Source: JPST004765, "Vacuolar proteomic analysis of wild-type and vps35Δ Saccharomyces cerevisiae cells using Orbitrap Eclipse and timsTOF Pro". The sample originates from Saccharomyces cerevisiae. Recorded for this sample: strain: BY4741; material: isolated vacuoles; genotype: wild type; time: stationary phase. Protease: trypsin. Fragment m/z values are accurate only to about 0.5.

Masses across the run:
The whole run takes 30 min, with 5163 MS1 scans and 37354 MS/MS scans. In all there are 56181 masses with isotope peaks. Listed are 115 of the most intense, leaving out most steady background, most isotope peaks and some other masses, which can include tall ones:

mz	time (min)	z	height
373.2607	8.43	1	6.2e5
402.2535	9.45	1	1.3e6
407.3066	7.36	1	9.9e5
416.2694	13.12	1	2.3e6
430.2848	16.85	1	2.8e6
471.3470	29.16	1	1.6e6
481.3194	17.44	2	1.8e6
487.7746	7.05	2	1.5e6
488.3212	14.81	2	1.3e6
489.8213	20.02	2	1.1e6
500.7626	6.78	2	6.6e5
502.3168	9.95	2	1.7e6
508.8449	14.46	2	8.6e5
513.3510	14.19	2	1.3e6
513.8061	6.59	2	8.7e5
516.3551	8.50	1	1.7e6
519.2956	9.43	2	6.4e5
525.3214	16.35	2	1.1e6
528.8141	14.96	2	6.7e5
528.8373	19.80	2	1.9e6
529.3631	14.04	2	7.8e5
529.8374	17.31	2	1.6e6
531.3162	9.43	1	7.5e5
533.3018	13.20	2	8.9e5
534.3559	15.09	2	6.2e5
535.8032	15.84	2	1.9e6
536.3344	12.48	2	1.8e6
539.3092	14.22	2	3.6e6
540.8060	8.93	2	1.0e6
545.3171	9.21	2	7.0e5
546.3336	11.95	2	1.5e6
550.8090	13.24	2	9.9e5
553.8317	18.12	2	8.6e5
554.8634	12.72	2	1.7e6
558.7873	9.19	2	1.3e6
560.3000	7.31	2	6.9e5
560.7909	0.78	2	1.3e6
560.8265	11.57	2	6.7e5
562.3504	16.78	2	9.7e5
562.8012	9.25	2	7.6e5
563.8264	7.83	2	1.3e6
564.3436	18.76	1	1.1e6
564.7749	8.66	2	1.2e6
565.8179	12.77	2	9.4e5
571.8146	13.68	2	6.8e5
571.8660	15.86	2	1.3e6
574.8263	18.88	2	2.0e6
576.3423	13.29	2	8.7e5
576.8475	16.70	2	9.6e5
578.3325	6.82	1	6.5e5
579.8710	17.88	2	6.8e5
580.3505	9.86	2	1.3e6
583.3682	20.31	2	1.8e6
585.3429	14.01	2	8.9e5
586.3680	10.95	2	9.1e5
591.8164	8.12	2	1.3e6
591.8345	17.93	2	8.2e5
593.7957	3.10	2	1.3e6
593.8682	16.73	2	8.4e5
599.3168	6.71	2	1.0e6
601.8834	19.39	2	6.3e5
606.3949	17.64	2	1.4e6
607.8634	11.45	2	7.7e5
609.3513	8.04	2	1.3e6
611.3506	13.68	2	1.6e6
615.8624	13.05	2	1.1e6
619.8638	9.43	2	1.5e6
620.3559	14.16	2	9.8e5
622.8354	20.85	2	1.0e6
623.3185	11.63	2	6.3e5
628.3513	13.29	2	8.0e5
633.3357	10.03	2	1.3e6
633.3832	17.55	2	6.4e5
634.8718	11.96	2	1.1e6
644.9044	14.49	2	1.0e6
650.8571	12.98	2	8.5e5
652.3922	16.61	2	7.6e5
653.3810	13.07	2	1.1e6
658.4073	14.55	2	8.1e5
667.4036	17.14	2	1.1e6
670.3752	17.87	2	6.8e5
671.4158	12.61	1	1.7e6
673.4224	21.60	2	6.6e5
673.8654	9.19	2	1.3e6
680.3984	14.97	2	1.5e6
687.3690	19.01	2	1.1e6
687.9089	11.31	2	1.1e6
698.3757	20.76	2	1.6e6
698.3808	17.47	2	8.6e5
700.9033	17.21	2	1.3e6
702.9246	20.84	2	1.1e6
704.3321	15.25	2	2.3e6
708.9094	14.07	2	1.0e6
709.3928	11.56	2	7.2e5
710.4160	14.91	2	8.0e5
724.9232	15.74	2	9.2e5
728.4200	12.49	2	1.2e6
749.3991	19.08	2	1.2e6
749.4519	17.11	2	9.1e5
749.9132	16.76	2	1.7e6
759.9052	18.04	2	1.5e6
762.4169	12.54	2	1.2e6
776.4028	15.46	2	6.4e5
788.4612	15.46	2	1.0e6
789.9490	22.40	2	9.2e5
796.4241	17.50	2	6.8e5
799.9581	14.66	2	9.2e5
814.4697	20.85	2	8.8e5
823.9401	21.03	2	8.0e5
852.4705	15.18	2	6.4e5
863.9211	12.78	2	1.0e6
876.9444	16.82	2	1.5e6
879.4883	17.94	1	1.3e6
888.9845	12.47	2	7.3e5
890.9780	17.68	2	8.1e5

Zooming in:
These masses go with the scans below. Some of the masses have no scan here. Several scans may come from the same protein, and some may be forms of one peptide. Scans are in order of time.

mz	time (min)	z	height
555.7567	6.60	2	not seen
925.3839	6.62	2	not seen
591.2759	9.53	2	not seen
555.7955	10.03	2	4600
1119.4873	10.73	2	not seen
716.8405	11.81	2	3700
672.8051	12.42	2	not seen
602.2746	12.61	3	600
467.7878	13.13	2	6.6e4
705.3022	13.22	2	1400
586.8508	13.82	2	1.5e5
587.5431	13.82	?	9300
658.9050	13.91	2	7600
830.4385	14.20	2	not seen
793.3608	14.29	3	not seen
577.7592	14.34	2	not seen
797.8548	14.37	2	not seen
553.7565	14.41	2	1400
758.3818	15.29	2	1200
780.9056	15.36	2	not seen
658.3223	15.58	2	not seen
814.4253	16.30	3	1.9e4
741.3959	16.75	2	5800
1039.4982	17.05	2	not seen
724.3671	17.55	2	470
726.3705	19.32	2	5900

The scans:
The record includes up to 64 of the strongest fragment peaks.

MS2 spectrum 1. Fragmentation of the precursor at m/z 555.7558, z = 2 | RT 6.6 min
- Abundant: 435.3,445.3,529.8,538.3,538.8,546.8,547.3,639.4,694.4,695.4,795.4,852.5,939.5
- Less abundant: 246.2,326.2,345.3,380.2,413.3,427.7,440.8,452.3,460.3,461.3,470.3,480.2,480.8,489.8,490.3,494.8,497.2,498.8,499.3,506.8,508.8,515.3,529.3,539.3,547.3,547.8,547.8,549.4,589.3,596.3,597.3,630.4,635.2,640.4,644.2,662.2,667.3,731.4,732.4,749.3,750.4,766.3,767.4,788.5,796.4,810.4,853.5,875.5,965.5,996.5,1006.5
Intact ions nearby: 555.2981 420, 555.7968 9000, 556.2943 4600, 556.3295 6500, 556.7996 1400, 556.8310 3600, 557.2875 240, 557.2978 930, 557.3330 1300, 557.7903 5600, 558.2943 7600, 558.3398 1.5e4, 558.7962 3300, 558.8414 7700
Proposed peptide: NGSGTM(ox)SDVVK
Conf.: 99%
Fragment assignments: 246.2 (y2) | 345.3 (y3) | 460.3 (y4) | 470.3 (y9++) | 498.8 (y10++) | 546.8 (p-H2O++) | 547.3 (y5) | 694.4 (y6) | 749.3 (b8-NH3) | 766.3 (b8) | 795.4 (y7) | 796.4 (y7 13C) | 852.5 (y8) | 853.5 (y8 13C) | 939.5 (y9) | 996.5 (y10)

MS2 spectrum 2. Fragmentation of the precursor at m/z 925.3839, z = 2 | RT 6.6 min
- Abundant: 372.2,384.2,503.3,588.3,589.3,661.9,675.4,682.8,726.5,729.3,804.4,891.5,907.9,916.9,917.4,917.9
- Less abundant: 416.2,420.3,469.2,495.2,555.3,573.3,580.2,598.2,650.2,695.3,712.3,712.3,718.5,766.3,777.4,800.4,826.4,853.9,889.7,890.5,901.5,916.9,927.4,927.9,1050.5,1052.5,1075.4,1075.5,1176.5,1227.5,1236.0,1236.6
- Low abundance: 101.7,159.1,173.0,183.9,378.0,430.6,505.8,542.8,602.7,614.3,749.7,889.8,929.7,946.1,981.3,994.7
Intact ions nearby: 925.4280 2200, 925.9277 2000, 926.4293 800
Proposed peptide: AGNENQDAC(cam)NTSPASADK
Conf.: 99%
Fragment assignments: 372.2 (b4) | 420.3 (y4) | 469.2 (b5-NH3) | 588.3 (y6) | 589.3 (y6 13C) | 614.3 (b6) | 675.4 (y7) | 682.8 (y13++) | 712.3 (b7-NH3) | 729.3 (b7) | 800.4 (b8) | 804.4 (y15++) | 889.8 (y17++) | 890.5 (y9) | 1050.5 (y10) | 1236.6 (y12)

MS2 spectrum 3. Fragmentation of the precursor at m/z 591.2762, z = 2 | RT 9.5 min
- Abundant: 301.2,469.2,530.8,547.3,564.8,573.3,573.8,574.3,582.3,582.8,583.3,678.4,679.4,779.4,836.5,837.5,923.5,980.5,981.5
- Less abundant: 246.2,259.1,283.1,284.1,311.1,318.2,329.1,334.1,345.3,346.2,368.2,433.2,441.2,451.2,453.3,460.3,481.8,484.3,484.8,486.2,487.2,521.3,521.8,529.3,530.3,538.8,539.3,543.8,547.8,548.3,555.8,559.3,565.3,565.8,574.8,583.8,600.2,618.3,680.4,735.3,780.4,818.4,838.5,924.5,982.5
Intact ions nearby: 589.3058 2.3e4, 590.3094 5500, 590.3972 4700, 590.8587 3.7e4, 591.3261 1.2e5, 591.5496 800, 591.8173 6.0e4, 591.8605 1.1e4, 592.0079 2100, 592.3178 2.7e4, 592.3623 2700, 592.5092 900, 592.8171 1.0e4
Compared with scan 1, this peptide measures about 71.04 Da heavier. The peaks in common include that scan's y2, y3, y4 and y5. Shifted by that mass: that scan's y8 to 923.5 (y9 here).
Proposed peptide: SNGSGTMSDVVK
Conf.: 99%
Fragment assignments: 246.2 (y2) | 259.1 (b3) | 318.2 (a4) | 329.1 (b4-NH3) | 345.3 (y3) | 346.2 (b4) | 460.3 (y4) | 486.2 (b6-H2O) | 529.3 (y5-H2O) | 530.3 (y5-NH3) | 538.8 (y11-H2O++) | 547.3 (y5) | 547.8 (y11++) | 582.3 (p-H2O++) | 618.3 (b7-NH3) | 678.4 (y6) | 779.4 (y7) | 780.4 (y7 13C) | 818.4 (y8-H2O) | 836.5 (y8) | 837.5 (y8 13C) | 923.5 (y9) | 924.5 (y9 13C) | 980.5 (y10) | 981.5 (y10 13C)

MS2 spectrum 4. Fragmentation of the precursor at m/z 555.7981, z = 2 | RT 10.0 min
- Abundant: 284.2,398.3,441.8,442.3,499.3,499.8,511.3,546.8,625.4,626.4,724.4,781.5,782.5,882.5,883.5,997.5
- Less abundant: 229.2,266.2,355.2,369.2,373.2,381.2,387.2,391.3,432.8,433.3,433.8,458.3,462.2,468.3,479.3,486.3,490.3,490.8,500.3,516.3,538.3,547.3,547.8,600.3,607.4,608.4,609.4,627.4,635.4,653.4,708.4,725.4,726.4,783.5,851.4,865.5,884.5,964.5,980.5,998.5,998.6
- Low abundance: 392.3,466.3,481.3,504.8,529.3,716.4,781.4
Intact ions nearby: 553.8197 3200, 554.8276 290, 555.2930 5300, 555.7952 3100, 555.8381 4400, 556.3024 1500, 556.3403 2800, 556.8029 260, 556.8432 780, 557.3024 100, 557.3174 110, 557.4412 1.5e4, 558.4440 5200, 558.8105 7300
Proposed peptide: IDTGVNINHK
Conf.: 99%
Fragment assignments: 229.2 (b2) | 266.2 (y2-H2O) | 284.2 (y2) | 369.2 (b4-H2O) | 381.2 (y3-NH3) | 387.2 (b4) | 391.3 (y7++) | 398.3 (y3) | 441.8 (y8++) | 458.3 (a5) | 468.3 (b5-H2O) | 486.3 (b5) | 499.3 (y9++) | 511.3 (y4) | 546.8 (p-H2O++) | 600.3 (b6) | 607.4 (y5-H2O) | 608.4 (y5-NH3) | 625.4 (y5) | 626.4 (y5 13C) | 724.4 (y6) | 725.4 (y6 13C) | 781.5 (y7) | 782.5 (y7 13C) | 865.5 (y8-NH3) | 882.5 (y8) | 883.5 (y8 13C) | 964.5 (b9) | 980.5 (y9-NH3) | 997.5 (y9) | 998.5 (y9 13C)

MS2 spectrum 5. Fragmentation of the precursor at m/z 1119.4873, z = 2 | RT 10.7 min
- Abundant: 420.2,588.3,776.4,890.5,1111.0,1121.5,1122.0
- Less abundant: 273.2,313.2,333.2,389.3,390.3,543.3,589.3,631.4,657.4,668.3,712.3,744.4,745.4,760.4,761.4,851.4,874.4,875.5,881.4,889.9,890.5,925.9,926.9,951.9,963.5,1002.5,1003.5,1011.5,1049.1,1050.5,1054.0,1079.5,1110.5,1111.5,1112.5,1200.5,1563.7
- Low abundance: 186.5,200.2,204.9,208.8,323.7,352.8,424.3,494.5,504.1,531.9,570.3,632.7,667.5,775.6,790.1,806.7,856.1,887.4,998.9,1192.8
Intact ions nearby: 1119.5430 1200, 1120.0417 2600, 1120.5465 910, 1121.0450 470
Relative to scan 2, this peptide measures about 388.21 Da heavier. Recurring here: that scan's y4, y6, y9, y10 and y17++. Moved by the same mass: that scan's b4 to 760.4 (b8 here), b6 to 1002.5 (b10 here).
Proposed peptide: FAVAAGNENQDAC(cam)NTSPASADK
Conf.: 99%
Fragment assignments: 333.2 (y3) | 389.3 (b4) | 420.2 (y4) | 570.3 (y6-H2O) | 588.3 (y6) | 589.3 (y6 13C) | 631.4 (b7) | 657.4 (y7-H2O) | 760.4 (b8) | 761.4 (b8 13C) | 776.4 (y8) | 874.4 (b9) | 889.9 (y17++) | 890.5 (y9) | 951.9 (y19-H2O++) | 1002.5 (b10) | 1050.5 (y10) | 1110.5 (p-H2O++) | 1121.5 (y11) | 1563.7 (b15)

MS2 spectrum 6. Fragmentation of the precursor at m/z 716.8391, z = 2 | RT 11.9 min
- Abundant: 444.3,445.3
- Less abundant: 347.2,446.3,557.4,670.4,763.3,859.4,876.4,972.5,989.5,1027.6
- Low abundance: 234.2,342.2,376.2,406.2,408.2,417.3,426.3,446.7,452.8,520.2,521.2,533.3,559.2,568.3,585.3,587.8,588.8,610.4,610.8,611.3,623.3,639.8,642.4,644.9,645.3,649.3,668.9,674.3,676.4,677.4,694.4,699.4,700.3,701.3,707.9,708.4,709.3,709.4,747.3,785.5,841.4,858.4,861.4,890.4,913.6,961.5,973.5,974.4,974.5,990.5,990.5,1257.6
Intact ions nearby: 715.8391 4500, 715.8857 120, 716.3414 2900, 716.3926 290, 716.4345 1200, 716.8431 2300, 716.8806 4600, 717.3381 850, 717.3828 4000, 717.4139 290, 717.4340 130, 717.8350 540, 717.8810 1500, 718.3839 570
Proposed peptide: SGNM(ox)DQNLLPAEK
Conf.: 99%
Fragment assignments: 347.2 (y3) | 406.2 (b4) | 426.3 (y4-H2O) | 444.3 (y4) | 445.3 (y4 13C) | 521.2 (b5) | 557.4 (y5) | 587.8 (y10++) | 644.9 (y11++) | 649.3 (b6) | 670.4 (y6) | 707.9 (p-H2O++) | 763.3 (b7) | 858.4 (b8-H2O) | 859.4 (b8-NH3) | 876.4 (b8) | 961.5 (a9) | 972.5 (b9-NH3) | 973.5 (b9-NH3 13C) | 989.5 (b9) | 990.5 (b9 13C) | 1027.6 (y9)

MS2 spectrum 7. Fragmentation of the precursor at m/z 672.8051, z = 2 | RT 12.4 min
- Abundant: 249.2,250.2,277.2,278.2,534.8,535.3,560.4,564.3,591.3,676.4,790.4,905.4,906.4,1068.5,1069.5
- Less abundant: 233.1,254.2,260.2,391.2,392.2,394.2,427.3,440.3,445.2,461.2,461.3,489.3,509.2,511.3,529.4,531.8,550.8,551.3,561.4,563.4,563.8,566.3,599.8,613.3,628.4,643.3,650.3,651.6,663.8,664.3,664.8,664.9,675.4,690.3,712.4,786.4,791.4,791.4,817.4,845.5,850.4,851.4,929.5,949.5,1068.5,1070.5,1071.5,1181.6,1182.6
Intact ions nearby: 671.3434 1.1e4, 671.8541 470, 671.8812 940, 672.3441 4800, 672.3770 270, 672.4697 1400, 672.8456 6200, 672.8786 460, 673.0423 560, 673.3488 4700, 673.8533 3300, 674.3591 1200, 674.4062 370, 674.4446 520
Proposed peptide: YLYDDDAGRGVT
Conf.: 99%
Fragment assignments: 249.2 (a2) | 260.2 (b2-NH3) | 277.2 (b2) | 440.3 (b3) | 489.3 (y5) | 534.8 (y10++) | 560.4 (y6) | 561.4 (y6 13C) | 563.8 (b10++) | 591.3 (y11++) | 613.3 (b11++) | 663.8 (p-H2O++) | 675.4 (y7) | 790.4 (y8) | 791.4 (y8 13C) | 905.4 (y9) | 906.4 (y9 13C) | 1068.5 (y10) | 1181.6 (y11) | 1182.6 (y11 13C)

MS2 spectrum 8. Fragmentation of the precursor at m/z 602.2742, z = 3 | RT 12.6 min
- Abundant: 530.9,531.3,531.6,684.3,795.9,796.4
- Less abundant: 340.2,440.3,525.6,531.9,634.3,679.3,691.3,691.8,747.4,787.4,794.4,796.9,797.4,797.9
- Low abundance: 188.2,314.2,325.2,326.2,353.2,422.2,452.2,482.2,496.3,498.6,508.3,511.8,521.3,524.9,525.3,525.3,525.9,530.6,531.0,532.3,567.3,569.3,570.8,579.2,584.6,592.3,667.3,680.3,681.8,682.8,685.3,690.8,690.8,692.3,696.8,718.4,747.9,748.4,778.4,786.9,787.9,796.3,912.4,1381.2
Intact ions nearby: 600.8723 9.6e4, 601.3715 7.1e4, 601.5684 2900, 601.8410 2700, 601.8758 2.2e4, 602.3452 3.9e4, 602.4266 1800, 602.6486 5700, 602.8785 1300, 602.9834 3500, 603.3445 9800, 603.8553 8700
Proposed peptide: TIPLNDEDLDGNGHGTH
Conf.: 99%
Fragment assignments: 314.2 (y3) | 340.2 (y7++) | 508.3 (y5) | 511.8 (y10++) | 521.3 (b5-H2O) | 530.9 (y15+++) | 592.3 (b11++) | 679.3 (y7) | 680.3 (y7 13C) | 690.8 (y13++) | 747.4 (y14++) | 794.4 (y8) | 795.9 (y15++)

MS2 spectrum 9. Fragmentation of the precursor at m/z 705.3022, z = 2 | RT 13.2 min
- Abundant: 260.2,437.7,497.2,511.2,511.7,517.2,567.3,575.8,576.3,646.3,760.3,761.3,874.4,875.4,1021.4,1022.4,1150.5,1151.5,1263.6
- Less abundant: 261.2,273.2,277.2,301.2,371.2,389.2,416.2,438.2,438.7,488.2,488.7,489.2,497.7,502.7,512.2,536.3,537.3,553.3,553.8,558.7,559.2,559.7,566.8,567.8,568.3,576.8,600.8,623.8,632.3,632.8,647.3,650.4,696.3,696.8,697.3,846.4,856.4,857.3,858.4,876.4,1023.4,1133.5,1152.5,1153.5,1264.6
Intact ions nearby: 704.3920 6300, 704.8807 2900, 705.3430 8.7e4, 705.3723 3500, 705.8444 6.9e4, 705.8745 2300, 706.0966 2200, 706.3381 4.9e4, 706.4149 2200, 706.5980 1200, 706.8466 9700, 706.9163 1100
Proposed peptide: HYDTENNFEIQ
Conf.: 99%
Fragment assignments: 260.2 (y2) | 273.2 (a2) | 301.2 (b2) | 371.2 (y3-H2O) | 389.2 (y3) | 416.2 (b3) | 437.7 (b7++) | 489.2 (a4) | 511.2 (b8++) | 517.2 (b4) | 536.3 (y4) | 575.8 (b9++) | 632.3 (y5-H2O or b10++) | 646.3 (b5) | 647.3 (b5 13C) | 650.4 (y5) | 696.3 (p-H2O++) | 760.3 (b6) | 761.3 (b6 13C) | 846.4 (a7) | 856.4 (b7-H2O) | 857.3 (b7-NH3) | 874.4 (b7) | 875.4 (b7 13C) | 1021.4 (b8) | 1022.4 (b8 13C) | 1133.5 (b9-NH3) | 1150.5 (b9) | 1151.5 (b9 13C) | 1263.6 (b10) | 1264.6 (b10 13C)

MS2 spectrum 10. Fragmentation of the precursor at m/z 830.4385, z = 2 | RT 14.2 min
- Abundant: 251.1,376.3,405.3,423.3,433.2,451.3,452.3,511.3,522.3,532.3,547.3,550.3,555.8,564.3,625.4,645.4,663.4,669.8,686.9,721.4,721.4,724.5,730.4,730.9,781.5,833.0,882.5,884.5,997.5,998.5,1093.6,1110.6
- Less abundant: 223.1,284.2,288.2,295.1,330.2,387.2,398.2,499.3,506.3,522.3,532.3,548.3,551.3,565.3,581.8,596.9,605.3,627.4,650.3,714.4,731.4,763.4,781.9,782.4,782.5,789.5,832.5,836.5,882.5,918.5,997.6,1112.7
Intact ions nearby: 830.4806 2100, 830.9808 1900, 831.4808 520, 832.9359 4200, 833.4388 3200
Against scan 4, the neutral mass is about 549.28 Da heavier. Shared peaks include that scan's y3, y4, y5, y6, y7, y8, y9 and y9++.
Proposed peptide: VTSYVIDTGVNINHK
Conf.: 99%
Fragment assignments: 284.2 (y2) | 288.2 (b3) | 398.2 (y3) | 423.3 (a4) | 433.2 (b4-H2O) | 451.3 (b4) | 499.3 (y9++) | 511.3 (y4) | 522.3 (a5) | 532.3 (b5-H2O) | 550.3 (b5) | 551.3 (b5 13C) | 555.8 (y10++) | 605.3 (y11++) | 625.4 (y5) | 645.4 (b6-H2O) | 663.4 (b6) | 686.9 (y12++) | 724.5 (y6) | 730.4 (y13++) | 781.5 (y7) | 882.5 (y8) | 918.5 (b9-H2O) | 997.5 (y9) | 1110.6 (y10)

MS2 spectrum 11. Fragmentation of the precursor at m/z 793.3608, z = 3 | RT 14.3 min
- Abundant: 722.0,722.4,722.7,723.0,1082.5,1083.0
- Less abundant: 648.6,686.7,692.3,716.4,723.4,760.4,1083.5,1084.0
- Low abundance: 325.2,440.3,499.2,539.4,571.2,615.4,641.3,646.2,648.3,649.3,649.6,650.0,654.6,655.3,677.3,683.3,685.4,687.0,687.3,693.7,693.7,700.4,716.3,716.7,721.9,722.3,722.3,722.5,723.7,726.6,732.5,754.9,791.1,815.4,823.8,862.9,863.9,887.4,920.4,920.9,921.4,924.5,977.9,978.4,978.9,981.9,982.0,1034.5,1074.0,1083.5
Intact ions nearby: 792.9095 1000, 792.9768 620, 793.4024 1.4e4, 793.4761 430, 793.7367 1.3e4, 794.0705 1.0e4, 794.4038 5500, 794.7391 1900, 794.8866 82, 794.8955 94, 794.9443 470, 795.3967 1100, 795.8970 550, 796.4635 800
Relative to scan 8, the neutral mass is about 573.26 Da heavier. Shifted by that mass, divided by the ion's charge: that scan's y3 to 887.4 (y9 here), y15++ to 1082.5 (y21++ here), y15+++ to 722.4 (y21+++ here).
Proposed peptide: TIPLNDEDLDGNGHGTHC(cam)AGTIA
Conf.: 60%
Fragment assignments: 649.3 (b12++) | 686.7 (b20-H2O+++ or b20-NH3+++) | 716.4 (y21-H2O+++ or y21-NH3+++) | 722.4 (y21+++) | 887.4 (y9) | 920.4 (y18++) | 1082.5 (y21++)

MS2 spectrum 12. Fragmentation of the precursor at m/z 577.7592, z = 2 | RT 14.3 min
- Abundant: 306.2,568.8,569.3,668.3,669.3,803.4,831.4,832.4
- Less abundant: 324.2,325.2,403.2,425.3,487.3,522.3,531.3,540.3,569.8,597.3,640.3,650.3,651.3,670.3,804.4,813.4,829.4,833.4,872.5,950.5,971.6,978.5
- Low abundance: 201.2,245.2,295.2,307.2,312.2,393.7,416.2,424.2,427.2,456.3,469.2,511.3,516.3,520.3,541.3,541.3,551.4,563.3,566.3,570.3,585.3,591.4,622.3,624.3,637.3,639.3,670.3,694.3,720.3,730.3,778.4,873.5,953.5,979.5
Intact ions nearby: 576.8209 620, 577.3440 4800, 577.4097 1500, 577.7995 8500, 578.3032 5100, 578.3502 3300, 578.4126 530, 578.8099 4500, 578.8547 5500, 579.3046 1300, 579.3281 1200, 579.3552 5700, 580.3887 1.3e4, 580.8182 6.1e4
Proposed peptide: HSSIDGAYFGT
Conf.: 99%
Fragment assignments: 306.2 (y3-H2O) | 312.2 (b3) | 324.2 (y3) | 425.3 (b4) | 469.2 (y4-H2O) | 487.3 (y4) | 522.3 (b5-H2O) | 540.3 (b5) | 541.3 (b5 13C) | 568.8 (p-H2O++) | 597.3 (b6) | 640.3 (a7) | 650.3 (b7-H2O) | 651.3 (b7-H2O 13C) | 668.3 (b7) | 669.3 (b7 13C) | 730.3 (y7) | 803.4 (a8) | 813.4 (b8-H2O) | 831.4 (b8) | 832.4 (b8 13C) | 950.5 (a9) | 978.5 (b9) | 979.5 (b9 13C)

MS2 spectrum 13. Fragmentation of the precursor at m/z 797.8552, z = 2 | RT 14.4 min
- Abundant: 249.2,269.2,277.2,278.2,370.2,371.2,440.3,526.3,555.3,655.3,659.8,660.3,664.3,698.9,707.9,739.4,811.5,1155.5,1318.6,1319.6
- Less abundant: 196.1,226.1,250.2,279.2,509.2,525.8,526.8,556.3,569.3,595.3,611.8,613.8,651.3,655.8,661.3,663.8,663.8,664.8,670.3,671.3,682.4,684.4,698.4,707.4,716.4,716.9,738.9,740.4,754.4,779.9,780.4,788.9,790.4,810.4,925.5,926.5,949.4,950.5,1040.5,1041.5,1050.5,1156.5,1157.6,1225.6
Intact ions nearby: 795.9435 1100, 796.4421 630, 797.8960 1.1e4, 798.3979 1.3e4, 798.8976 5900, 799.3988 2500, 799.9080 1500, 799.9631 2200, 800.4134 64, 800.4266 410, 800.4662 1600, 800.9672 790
Relative to scan 7, this peptide measures about 250.10 Da heavier. Shared peaks include scan 7's b2 and b3. Shifted by that mass: scan 7's y5 to 739.4 (y7 here), y6 to 810.4 (y8 here), y7 to 925.5 (y9 here), y8 to 1040.5 (y10 here), y9 to 1155.5 (y11 here).
Proposed peptide: YLYDDDAGRGVTSY
Conf.: 99%
Fragment assignments: 249.2 (a2) | 269.2 (y2) | 277.2 (b2) | 370.2 (y3) | 440.3 (b3) | 526.3 (y5) | 555.3 (b4) | 659.8 (y12++) | 663.8 (b12++) | 664.3 (y6-H2O) | 670.3 (b5) | 682.4 (y6) | 707.4 (b13++ or y13-H2O++) | 716.4 (y13++) | 739.4 (y7) | 740.4 (y7 13C) | 788.9 (p-H2O++) | 810.4 (y8) | 925.5 (y9) | 926.5 (y9 13C) | 1040.5 (y10) | 1155.5 (y11) | 1156.5 (y11 13C) | 1225.6 (b11) | 1318.6 (y12)

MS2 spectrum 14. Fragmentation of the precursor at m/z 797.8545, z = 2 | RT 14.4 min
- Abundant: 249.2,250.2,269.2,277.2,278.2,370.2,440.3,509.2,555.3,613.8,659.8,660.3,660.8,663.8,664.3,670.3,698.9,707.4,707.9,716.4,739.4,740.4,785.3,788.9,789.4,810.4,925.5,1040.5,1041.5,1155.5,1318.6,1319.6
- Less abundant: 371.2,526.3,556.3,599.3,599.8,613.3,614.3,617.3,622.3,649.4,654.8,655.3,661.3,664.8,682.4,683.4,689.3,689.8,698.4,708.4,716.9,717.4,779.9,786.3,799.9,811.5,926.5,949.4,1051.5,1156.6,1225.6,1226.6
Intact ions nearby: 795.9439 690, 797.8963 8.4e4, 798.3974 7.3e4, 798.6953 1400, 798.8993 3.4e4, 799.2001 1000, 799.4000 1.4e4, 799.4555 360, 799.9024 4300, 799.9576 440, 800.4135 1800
Same precursor as scan 13 and at about the same time. The peaks in common include that scan's y7, y8, y9, y10, y11, y12, y12++ and y13++.
Proposed peptide: YLYDDDAGRGVTSY
Conf.: 99%
Fragment assignments: 249.2 (a2) | 269.2 (y2) | 277.2 (b2) | 370.2 (y3) | 371.2 (y3 13C) | 440.3 (b3) | 526.3 (y5) | 555.3 (b4) | 556.3 (b4 13C) | 613.3 (b11++) | 659.8 (y12++) | 663.8 (b12++) | 670.3 (b5) | 682.4 (y6) | 707.4 (b13++ or y13-H2O++) | 716.4 (y13++) | 739.4 (y7) | 740.4 (y7 13C) | 785.3 (b6) | 786.3 (b6 13C) | 788.9 (p-H2O++) | 810.4 (y8) | 811.5 (y8 13C) | 925.5 (y9) | 926.5 (y9 13C) | 1040.5 (y10) | 1041.5 (y10 13C) | 1051.5 (b9-H2O) | 1155.5 (y11) | 1156.6 (y11 13C) | 1225.6 (b11) | 1226.6 (b11 13C) | 1318.6 (y12) | 1319.6 (y12 13C)

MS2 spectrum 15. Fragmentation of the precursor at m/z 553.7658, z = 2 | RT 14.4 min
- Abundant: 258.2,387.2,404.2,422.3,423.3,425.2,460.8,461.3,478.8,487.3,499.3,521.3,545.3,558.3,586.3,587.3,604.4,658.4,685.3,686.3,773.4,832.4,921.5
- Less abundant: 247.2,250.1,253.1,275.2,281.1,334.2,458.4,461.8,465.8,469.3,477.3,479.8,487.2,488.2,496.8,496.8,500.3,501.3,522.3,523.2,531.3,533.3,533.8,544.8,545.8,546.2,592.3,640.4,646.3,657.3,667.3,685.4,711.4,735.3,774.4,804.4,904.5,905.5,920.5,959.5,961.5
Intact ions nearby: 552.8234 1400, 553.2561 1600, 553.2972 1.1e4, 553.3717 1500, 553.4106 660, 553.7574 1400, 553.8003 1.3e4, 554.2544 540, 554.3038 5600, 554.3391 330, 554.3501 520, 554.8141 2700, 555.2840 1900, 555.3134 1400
Proposed peptide: DAFDHVFQK
Conf.: 99%
Fragment assignments: 258.2 (y2-NH3) | 275.2 (y2) | 334.2 (b3) | 387.2 (y6++) | 404.2 (y3-H2O) | 422.3 (y3) | 423.3 (y3 13C) | 460.8 (y7++) | 521.3 (y4) | 544.8 (p-H2O++) | 586.3 (b5) | 658.4 (y5) | 667.3 (b6-H2O) | 685.3 (b6) | 773.4 (y6) | 774.4 (y6 13C) | 832.4 (b7) | 920.5 (y7)

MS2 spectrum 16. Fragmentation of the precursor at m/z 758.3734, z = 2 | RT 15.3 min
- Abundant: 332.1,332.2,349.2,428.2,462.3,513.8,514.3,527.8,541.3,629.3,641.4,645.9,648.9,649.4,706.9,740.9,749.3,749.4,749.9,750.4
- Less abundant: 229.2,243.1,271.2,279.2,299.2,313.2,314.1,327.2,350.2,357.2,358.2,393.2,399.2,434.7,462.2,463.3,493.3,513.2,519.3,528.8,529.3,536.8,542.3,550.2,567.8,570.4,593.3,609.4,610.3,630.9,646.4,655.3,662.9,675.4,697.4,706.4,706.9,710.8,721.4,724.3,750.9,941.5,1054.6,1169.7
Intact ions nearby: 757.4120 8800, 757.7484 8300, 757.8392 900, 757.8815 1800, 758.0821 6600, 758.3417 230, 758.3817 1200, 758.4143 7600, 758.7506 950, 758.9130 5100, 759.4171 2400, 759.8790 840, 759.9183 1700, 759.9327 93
Proposed peptide: NQANIERDILENS
Conf.: 98%
Fragment assignments: 243.1 (b2) | 332.2 (y3-NH3) | 349.2 (y3) | 350.2 (y3 13C) | 428.2 (b4) | 462.3 (y4) | 463.3 (y4 13C) | 527.8 (b9++) | 541.3 (b5) | 542.3 (b5 13C) | 648.9 (b11++) | 749.4 (p-H2O++) | 941.5 (b8) | 1054.6 (b9)

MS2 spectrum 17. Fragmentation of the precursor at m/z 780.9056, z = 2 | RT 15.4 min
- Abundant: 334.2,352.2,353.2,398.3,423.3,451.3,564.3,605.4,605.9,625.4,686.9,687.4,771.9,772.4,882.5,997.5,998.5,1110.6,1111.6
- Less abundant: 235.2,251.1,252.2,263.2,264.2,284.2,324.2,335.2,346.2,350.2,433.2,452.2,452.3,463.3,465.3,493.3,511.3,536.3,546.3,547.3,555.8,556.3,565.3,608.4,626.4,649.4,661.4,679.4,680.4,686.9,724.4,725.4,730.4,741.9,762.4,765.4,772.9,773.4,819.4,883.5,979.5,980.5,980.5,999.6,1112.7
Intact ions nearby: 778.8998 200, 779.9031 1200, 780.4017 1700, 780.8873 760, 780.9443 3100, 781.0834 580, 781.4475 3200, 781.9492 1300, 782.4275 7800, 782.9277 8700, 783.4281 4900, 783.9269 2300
Compared with scan 10, this peptide measures about 99.07 Da lighter. Recurring here: that scan's y6, y8, y9, y10, y10++, y11++, y12++ and y13++. Moved by the same mass: scan 10's b4 to 352.2 (b3 here), b5 to 451.3 (b4 here), b6 to 564.3 (b5 here).
Proposed peptide: TSYVIDTGVNINHK
Conf.: 99%
Fragment assignments: 284.2 (y2) | 324.2 (a3) | 334.2 (b3-H2O) | 352.2 (b3) | 353.2 (b3 13C) | 398.3 (y3) | 423.3 (a4) | 433.2 (b4-H2O) | 451.3 (b4) | 452.2 (b4 13C) | 493.3 (y4-H2O) | 511.3 (y4) | 536.3 (a5) | 546.3 (b5-H2O) | 555.8 (y10++) | 564.3 (b5) | 565.3 (b5 13C) | 605.4 (y11++) | 608.4 (y5-NH3) | 625.4 (y5) | 626.4 (y5 13C) | 661.4 (b6-H2O) | 679.4 (b6) | 686.9 (y12++) | 724.4 (y6) | 725.4 (y6 13C) | 730.4 (y13++) | 762.4 (b7-H2O) | 771.9 (p-H2O++) | 819.4 (b8-H2O) | 882.5 (y8) | 883.5 (y8 13C) | 979.5 (y9-H2O) | 980.5 (y9-NH3) | 997.5 (y9) | 998.5 (y9 13C) | 1110.6 (y10)

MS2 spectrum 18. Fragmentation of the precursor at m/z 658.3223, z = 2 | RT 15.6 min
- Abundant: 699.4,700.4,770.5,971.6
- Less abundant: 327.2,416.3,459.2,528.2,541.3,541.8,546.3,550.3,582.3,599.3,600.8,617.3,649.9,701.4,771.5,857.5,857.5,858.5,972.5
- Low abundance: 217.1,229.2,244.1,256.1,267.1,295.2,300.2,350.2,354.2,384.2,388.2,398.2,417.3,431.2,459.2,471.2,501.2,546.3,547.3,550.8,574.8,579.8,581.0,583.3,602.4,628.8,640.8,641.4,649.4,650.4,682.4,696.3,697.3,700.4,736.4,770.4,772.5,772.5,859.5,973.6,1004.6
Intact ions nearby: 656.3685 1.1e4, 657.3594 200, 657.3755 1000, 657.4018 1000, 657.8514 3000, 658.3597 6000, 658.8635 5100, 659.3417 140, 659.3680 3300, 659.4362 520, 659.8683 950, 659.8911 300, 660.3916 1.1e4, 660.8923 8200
Proposed peptide: DTQNSAPWGLAR
Conf.: 99%
Fragment assignments: 217.1 (b2) | 229.2 (y2-NH3) | 327.2 (b3-H2O) | 350.2 (y6++) | 416.3 (y4) | 417.3 (y4 13C) | 431.2 (a4) | 459.2 (b4) | 528.2 (b5-H2O) | 541.3 (y10-H2O++) | 546.3 (b5) | 550.3 (y10++) | 599.3 (b6-H2O) | 600.8 (y11++) | 602.4 (y5) | 617.3 (b6) | 649.4 (p-H2O++) | 682.4 (y6-NH3) | 696.3 (b7-H2O) | 699.4 (y6) | 700.4 (y6 13C) | 770.5 (y7) | 771.5 (y7 13C) | 857.5 (y8) | 858.5 (y8 13C) | 971.6 (y9) | 972.5 (y9 13C)

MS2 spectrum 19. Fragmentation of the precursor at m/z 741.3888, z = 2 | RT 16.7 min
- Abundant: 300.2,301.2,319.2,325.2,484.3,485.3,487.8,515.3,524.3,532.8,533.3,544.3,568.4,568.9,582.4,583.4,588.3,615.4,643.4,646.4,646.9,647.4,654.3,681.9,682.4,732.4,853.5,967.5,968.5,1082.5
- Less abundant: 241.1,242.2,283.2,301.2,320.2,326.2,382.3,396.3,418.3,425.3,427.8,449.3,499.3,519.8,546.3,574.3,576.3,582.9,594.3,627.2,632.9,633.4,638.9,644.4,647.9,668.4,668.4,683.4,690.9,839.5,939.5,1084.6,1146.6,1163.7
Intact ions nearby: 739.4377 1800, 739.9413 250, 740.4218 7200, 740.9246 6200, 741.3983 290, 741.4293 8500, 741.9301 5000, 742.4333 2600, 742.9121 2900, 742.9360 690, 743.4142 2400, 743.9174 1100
Proposed peptide: GSVYHVPLNPVQAT
Conf.: 99%
Fragment assignments: 319.2 (y3) | 418.3 (y4) | 515.3 (y5) | 532.8 (b10++) | 544.3 (b5) | 582.4 (b11++) | 615.4 (a6) | 643.4 (b6) | 644.4 (b6 13C) | 646.4 (b12++) | 681.9 (b13++) | 732.4 (p-H2O++) | 839.5 (y8) | 853.5 (b8) | 939.5 (a9) | 967.5 (b9) | 968.5 (b9 13C) | 1146.6 (b11-NH3) | 1163.7 (b11)

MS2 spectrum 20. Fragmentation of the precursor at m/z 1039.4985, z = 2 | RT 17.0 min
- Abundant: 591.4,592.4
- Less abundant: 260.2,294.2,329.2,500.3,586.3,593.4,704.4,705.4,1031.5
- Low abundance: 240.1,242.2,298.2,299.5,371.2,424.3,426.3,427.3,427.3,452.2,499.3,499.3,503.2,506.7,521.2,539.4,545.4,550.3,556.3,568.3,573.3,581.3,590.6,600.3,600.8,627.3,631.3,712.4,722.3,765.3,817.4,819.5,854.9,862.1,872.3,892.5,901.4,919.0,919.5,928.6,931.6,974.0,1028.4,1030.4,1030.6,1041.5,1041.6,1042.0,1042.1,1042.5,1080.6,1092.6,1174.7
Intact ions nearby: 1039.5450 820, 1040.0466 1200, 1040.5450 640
Proposed peptide: LQEQSGNM(ox)DQNLLPAEKF
Conf.: 99%
Fragment assignments: 242.2 (b2) | 294.2 (y2) | 371.2 (b3) | 499.3 (b4) | 568.3 (b5-H2O) | 573.3 (y5-H2O) | 586.3 (b5) | 591.4 (y5) | 592.4 (y5 13C) | 704.4 (y6) | 817.4 (y7) | 919.0 (y16++) | 931.6 (y8) | 1030.6 (p-H2O++) | 1041.5 (y9-H2O) | 1174.7 (y10)

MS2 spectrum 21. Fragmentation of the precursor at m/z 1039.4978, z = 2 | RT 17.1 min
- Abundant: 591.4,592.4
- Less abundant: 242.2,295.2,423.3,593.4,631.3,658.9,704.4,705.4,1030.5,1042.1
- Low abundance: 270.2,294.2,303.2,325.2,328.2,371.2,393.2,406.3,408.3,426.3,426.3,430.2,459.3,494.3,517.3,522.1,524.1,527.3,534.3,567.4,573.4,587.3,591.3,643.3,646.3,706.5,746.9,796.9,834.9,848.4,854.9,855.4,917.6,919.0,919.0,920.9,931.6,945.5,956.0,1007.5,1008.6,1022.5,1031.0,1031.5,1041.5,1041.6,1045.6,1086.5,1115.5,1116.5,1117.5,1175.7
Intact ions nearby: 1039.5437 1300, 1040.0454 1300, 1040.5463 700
The same precursor as scan 20 and at about the same time. The peaks in common include scan 20's b2, b3, y2, y5, y6, y8 and y16++.
Proposed peptide: LQEQSGNM(ox)DQNLLPAEKF
Conf.: 99%
Fragment assignments: 242.2 (b2) | 294.2 (y2) | 371.2 (b3) | 406.3 (y3-NH3) | 423.3 (y3) | 494.3 (y4) | 573.4 (y5-H2O) | 591.4 (y5) | 592.4 (y5 13C) | 643.3 (b6) | 704.4 (y6) | 746.9 (y13++) | 919.0 (y16++) | 931.6 (y8) | 1030.5 (p-H2O++) | 1041.6 (y9-H2O)

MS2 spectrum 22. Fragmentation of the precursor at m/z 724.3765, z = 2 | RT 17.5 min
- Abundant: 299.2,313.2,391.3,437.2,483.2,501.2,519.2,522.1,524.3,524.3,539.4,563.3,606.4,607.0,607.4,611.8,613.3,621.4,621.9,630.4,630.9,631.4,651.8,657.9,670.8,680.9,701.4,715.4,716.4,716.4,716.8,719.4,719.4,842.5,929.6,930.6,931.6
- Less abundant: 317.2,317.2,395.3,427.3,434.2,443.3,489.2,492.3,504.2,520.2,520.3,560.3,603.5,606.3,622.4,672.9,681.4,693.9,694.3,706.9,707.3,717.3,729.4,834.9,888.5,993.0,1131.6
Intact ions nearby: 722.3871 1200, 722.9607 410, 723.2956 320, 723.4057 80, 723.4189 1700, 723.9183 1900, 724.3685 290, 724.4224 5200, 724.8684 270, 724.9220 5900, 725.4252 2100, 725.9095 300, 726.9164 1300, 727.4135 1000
Proposed peptide: STQSDPLINTPFK
Conf.: 99%
Fragment assignments: 299.2 (b3-H2O) | 317.2 (b3) | 391.3 (y3) | 492.3 (y4) | 501.2 (b5-H2O) | 519.2 (b5) | 520.2 (b5 13C) | 606.4 (y5) | 630.4 (y11++) | 680.9 (y12++) | 701.4 (a7 or y6-H2O) | 715.4 (p-H2O++) | 719.4 (y6) | 729.4 (b7) | 842.5 (b8) | 929.6 (y8) | 1131.6 (y10)

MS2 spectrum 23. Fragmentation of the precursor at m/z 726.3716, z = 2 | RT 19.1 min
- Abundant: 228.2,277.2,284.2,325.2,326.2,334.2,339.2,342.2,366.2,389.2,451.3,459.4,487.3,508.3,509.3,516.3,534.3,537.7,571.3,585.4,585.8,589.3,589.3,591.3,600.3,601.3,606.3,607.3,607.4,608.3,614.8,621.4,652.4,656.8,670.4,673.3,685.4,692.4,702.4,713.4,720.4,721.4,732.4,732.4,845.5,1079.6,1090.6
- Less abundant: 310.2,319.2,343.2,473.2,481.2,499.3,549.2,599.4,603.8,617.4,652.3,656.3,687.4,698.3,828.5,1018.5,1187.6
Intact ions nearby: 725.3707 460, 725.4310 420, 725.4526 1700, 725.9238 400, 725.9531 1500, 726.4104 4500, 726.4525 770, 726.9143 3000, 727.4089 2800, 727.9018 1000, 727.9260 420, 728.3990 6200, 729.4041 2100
Proposed peptide: GVTSYVIDTGVNIN
Conf.: 90%
Fragment assignments: 228.2 (y2-H2O) | 342.2 (y3-H2O) | 459.4 (y4) | 499.3 (y5-NH3) | 508.3 (b5) | 516.3 (y5) | 589.3 (b6-H2O) | 599.4 (y6-H2O) | 607.3 (b6) | 617.4 (y6) | 702.4 (b7-H2O) | 720.4 (b7) | 721.4 (b7 13C) | 732.4 (y7) | 828.5 (y8-NH3) | 845.5 (y8) | 1090.6 (y10-NH3)

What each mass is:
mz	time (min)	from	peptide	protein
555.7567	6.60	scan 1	NGSGTM(ox)SDVVK	PRB1
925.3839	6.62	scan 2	AGNENQDAC(cam)NTSPASADK	PRB1
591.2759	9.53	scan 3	SNGSGTMSDVVK	PRB1
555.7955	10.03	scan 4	IDTGVNINHK	PRB1
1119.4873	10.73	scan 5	FAVAAGNENQDAC(cam)NTSPASADK	PRB1
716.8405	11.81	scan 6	SGNM(ox)DQNLLPAEK	CTR1
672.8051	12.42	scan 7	YLYDDDAGRGVT	PRB1
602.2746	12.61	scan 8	TIPLNDEDLDGNGHGTH	PRB1
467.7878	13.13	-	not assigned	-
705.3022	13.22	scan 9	HYDTENNFEIQ	CTR1
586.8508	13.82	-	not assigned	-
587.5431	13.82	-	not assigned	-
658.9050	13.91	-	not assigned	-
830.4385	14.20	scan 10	VTSYVIDTGVNINHK	PRB1
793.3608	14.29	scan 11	TIPLNDEDLDGNGHGTHC(cam)AGTIA (uncertain)	PRB1, if the peptide is right
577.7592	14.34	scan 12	HSSIDGAYFGT	CKB2
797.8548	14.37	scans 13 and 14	YLYDDDAGRGVTSY	PRB1
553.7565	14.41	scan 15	DAFDHVFQK	GRE2
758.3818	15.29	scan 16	NQANIERDILENS	CTR1
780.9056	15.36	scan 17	TSYVIDTGVNINHK	PRB1
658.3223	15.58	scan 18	DTQNSAPWGLAR	PRB1
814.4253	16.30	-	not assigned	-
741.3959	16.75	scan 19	GSVYHVPLNPVQAT	MYO3
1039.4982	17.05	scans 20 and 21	LQEQSGNM(ox)DQNLLPAEKF	CTR1
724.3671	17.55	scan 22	STQSDPLINTPFK	MYO3
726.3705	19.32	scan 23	GVTSYVIDTGVNIN	PRB1

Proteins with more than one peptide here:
- Scans 1, 2, 3, 4, 5, 7, 8, 10, 13, 14, 17, 18 and 23: 12 peptides of Cerevisin (PRB1, P09232). These scans cover residues 283-294, 309-333, 344-360, 386-397 and 448-469 of its 635 residues. Scan 11 may belong here too.
- Scans 6, 9, 16, 20 and 21: 4 peptides of Copper transport protein CTR1 (CTR1, P49573). These scans cover residues 205-215, 372-384 and 386-403 of its 406 residues.
- Scans 19 and 22: 2 peptides of Myosin-3 (MYO3, P36006). These scans cover residues 356-369 and 887-899 of its 1272 residues.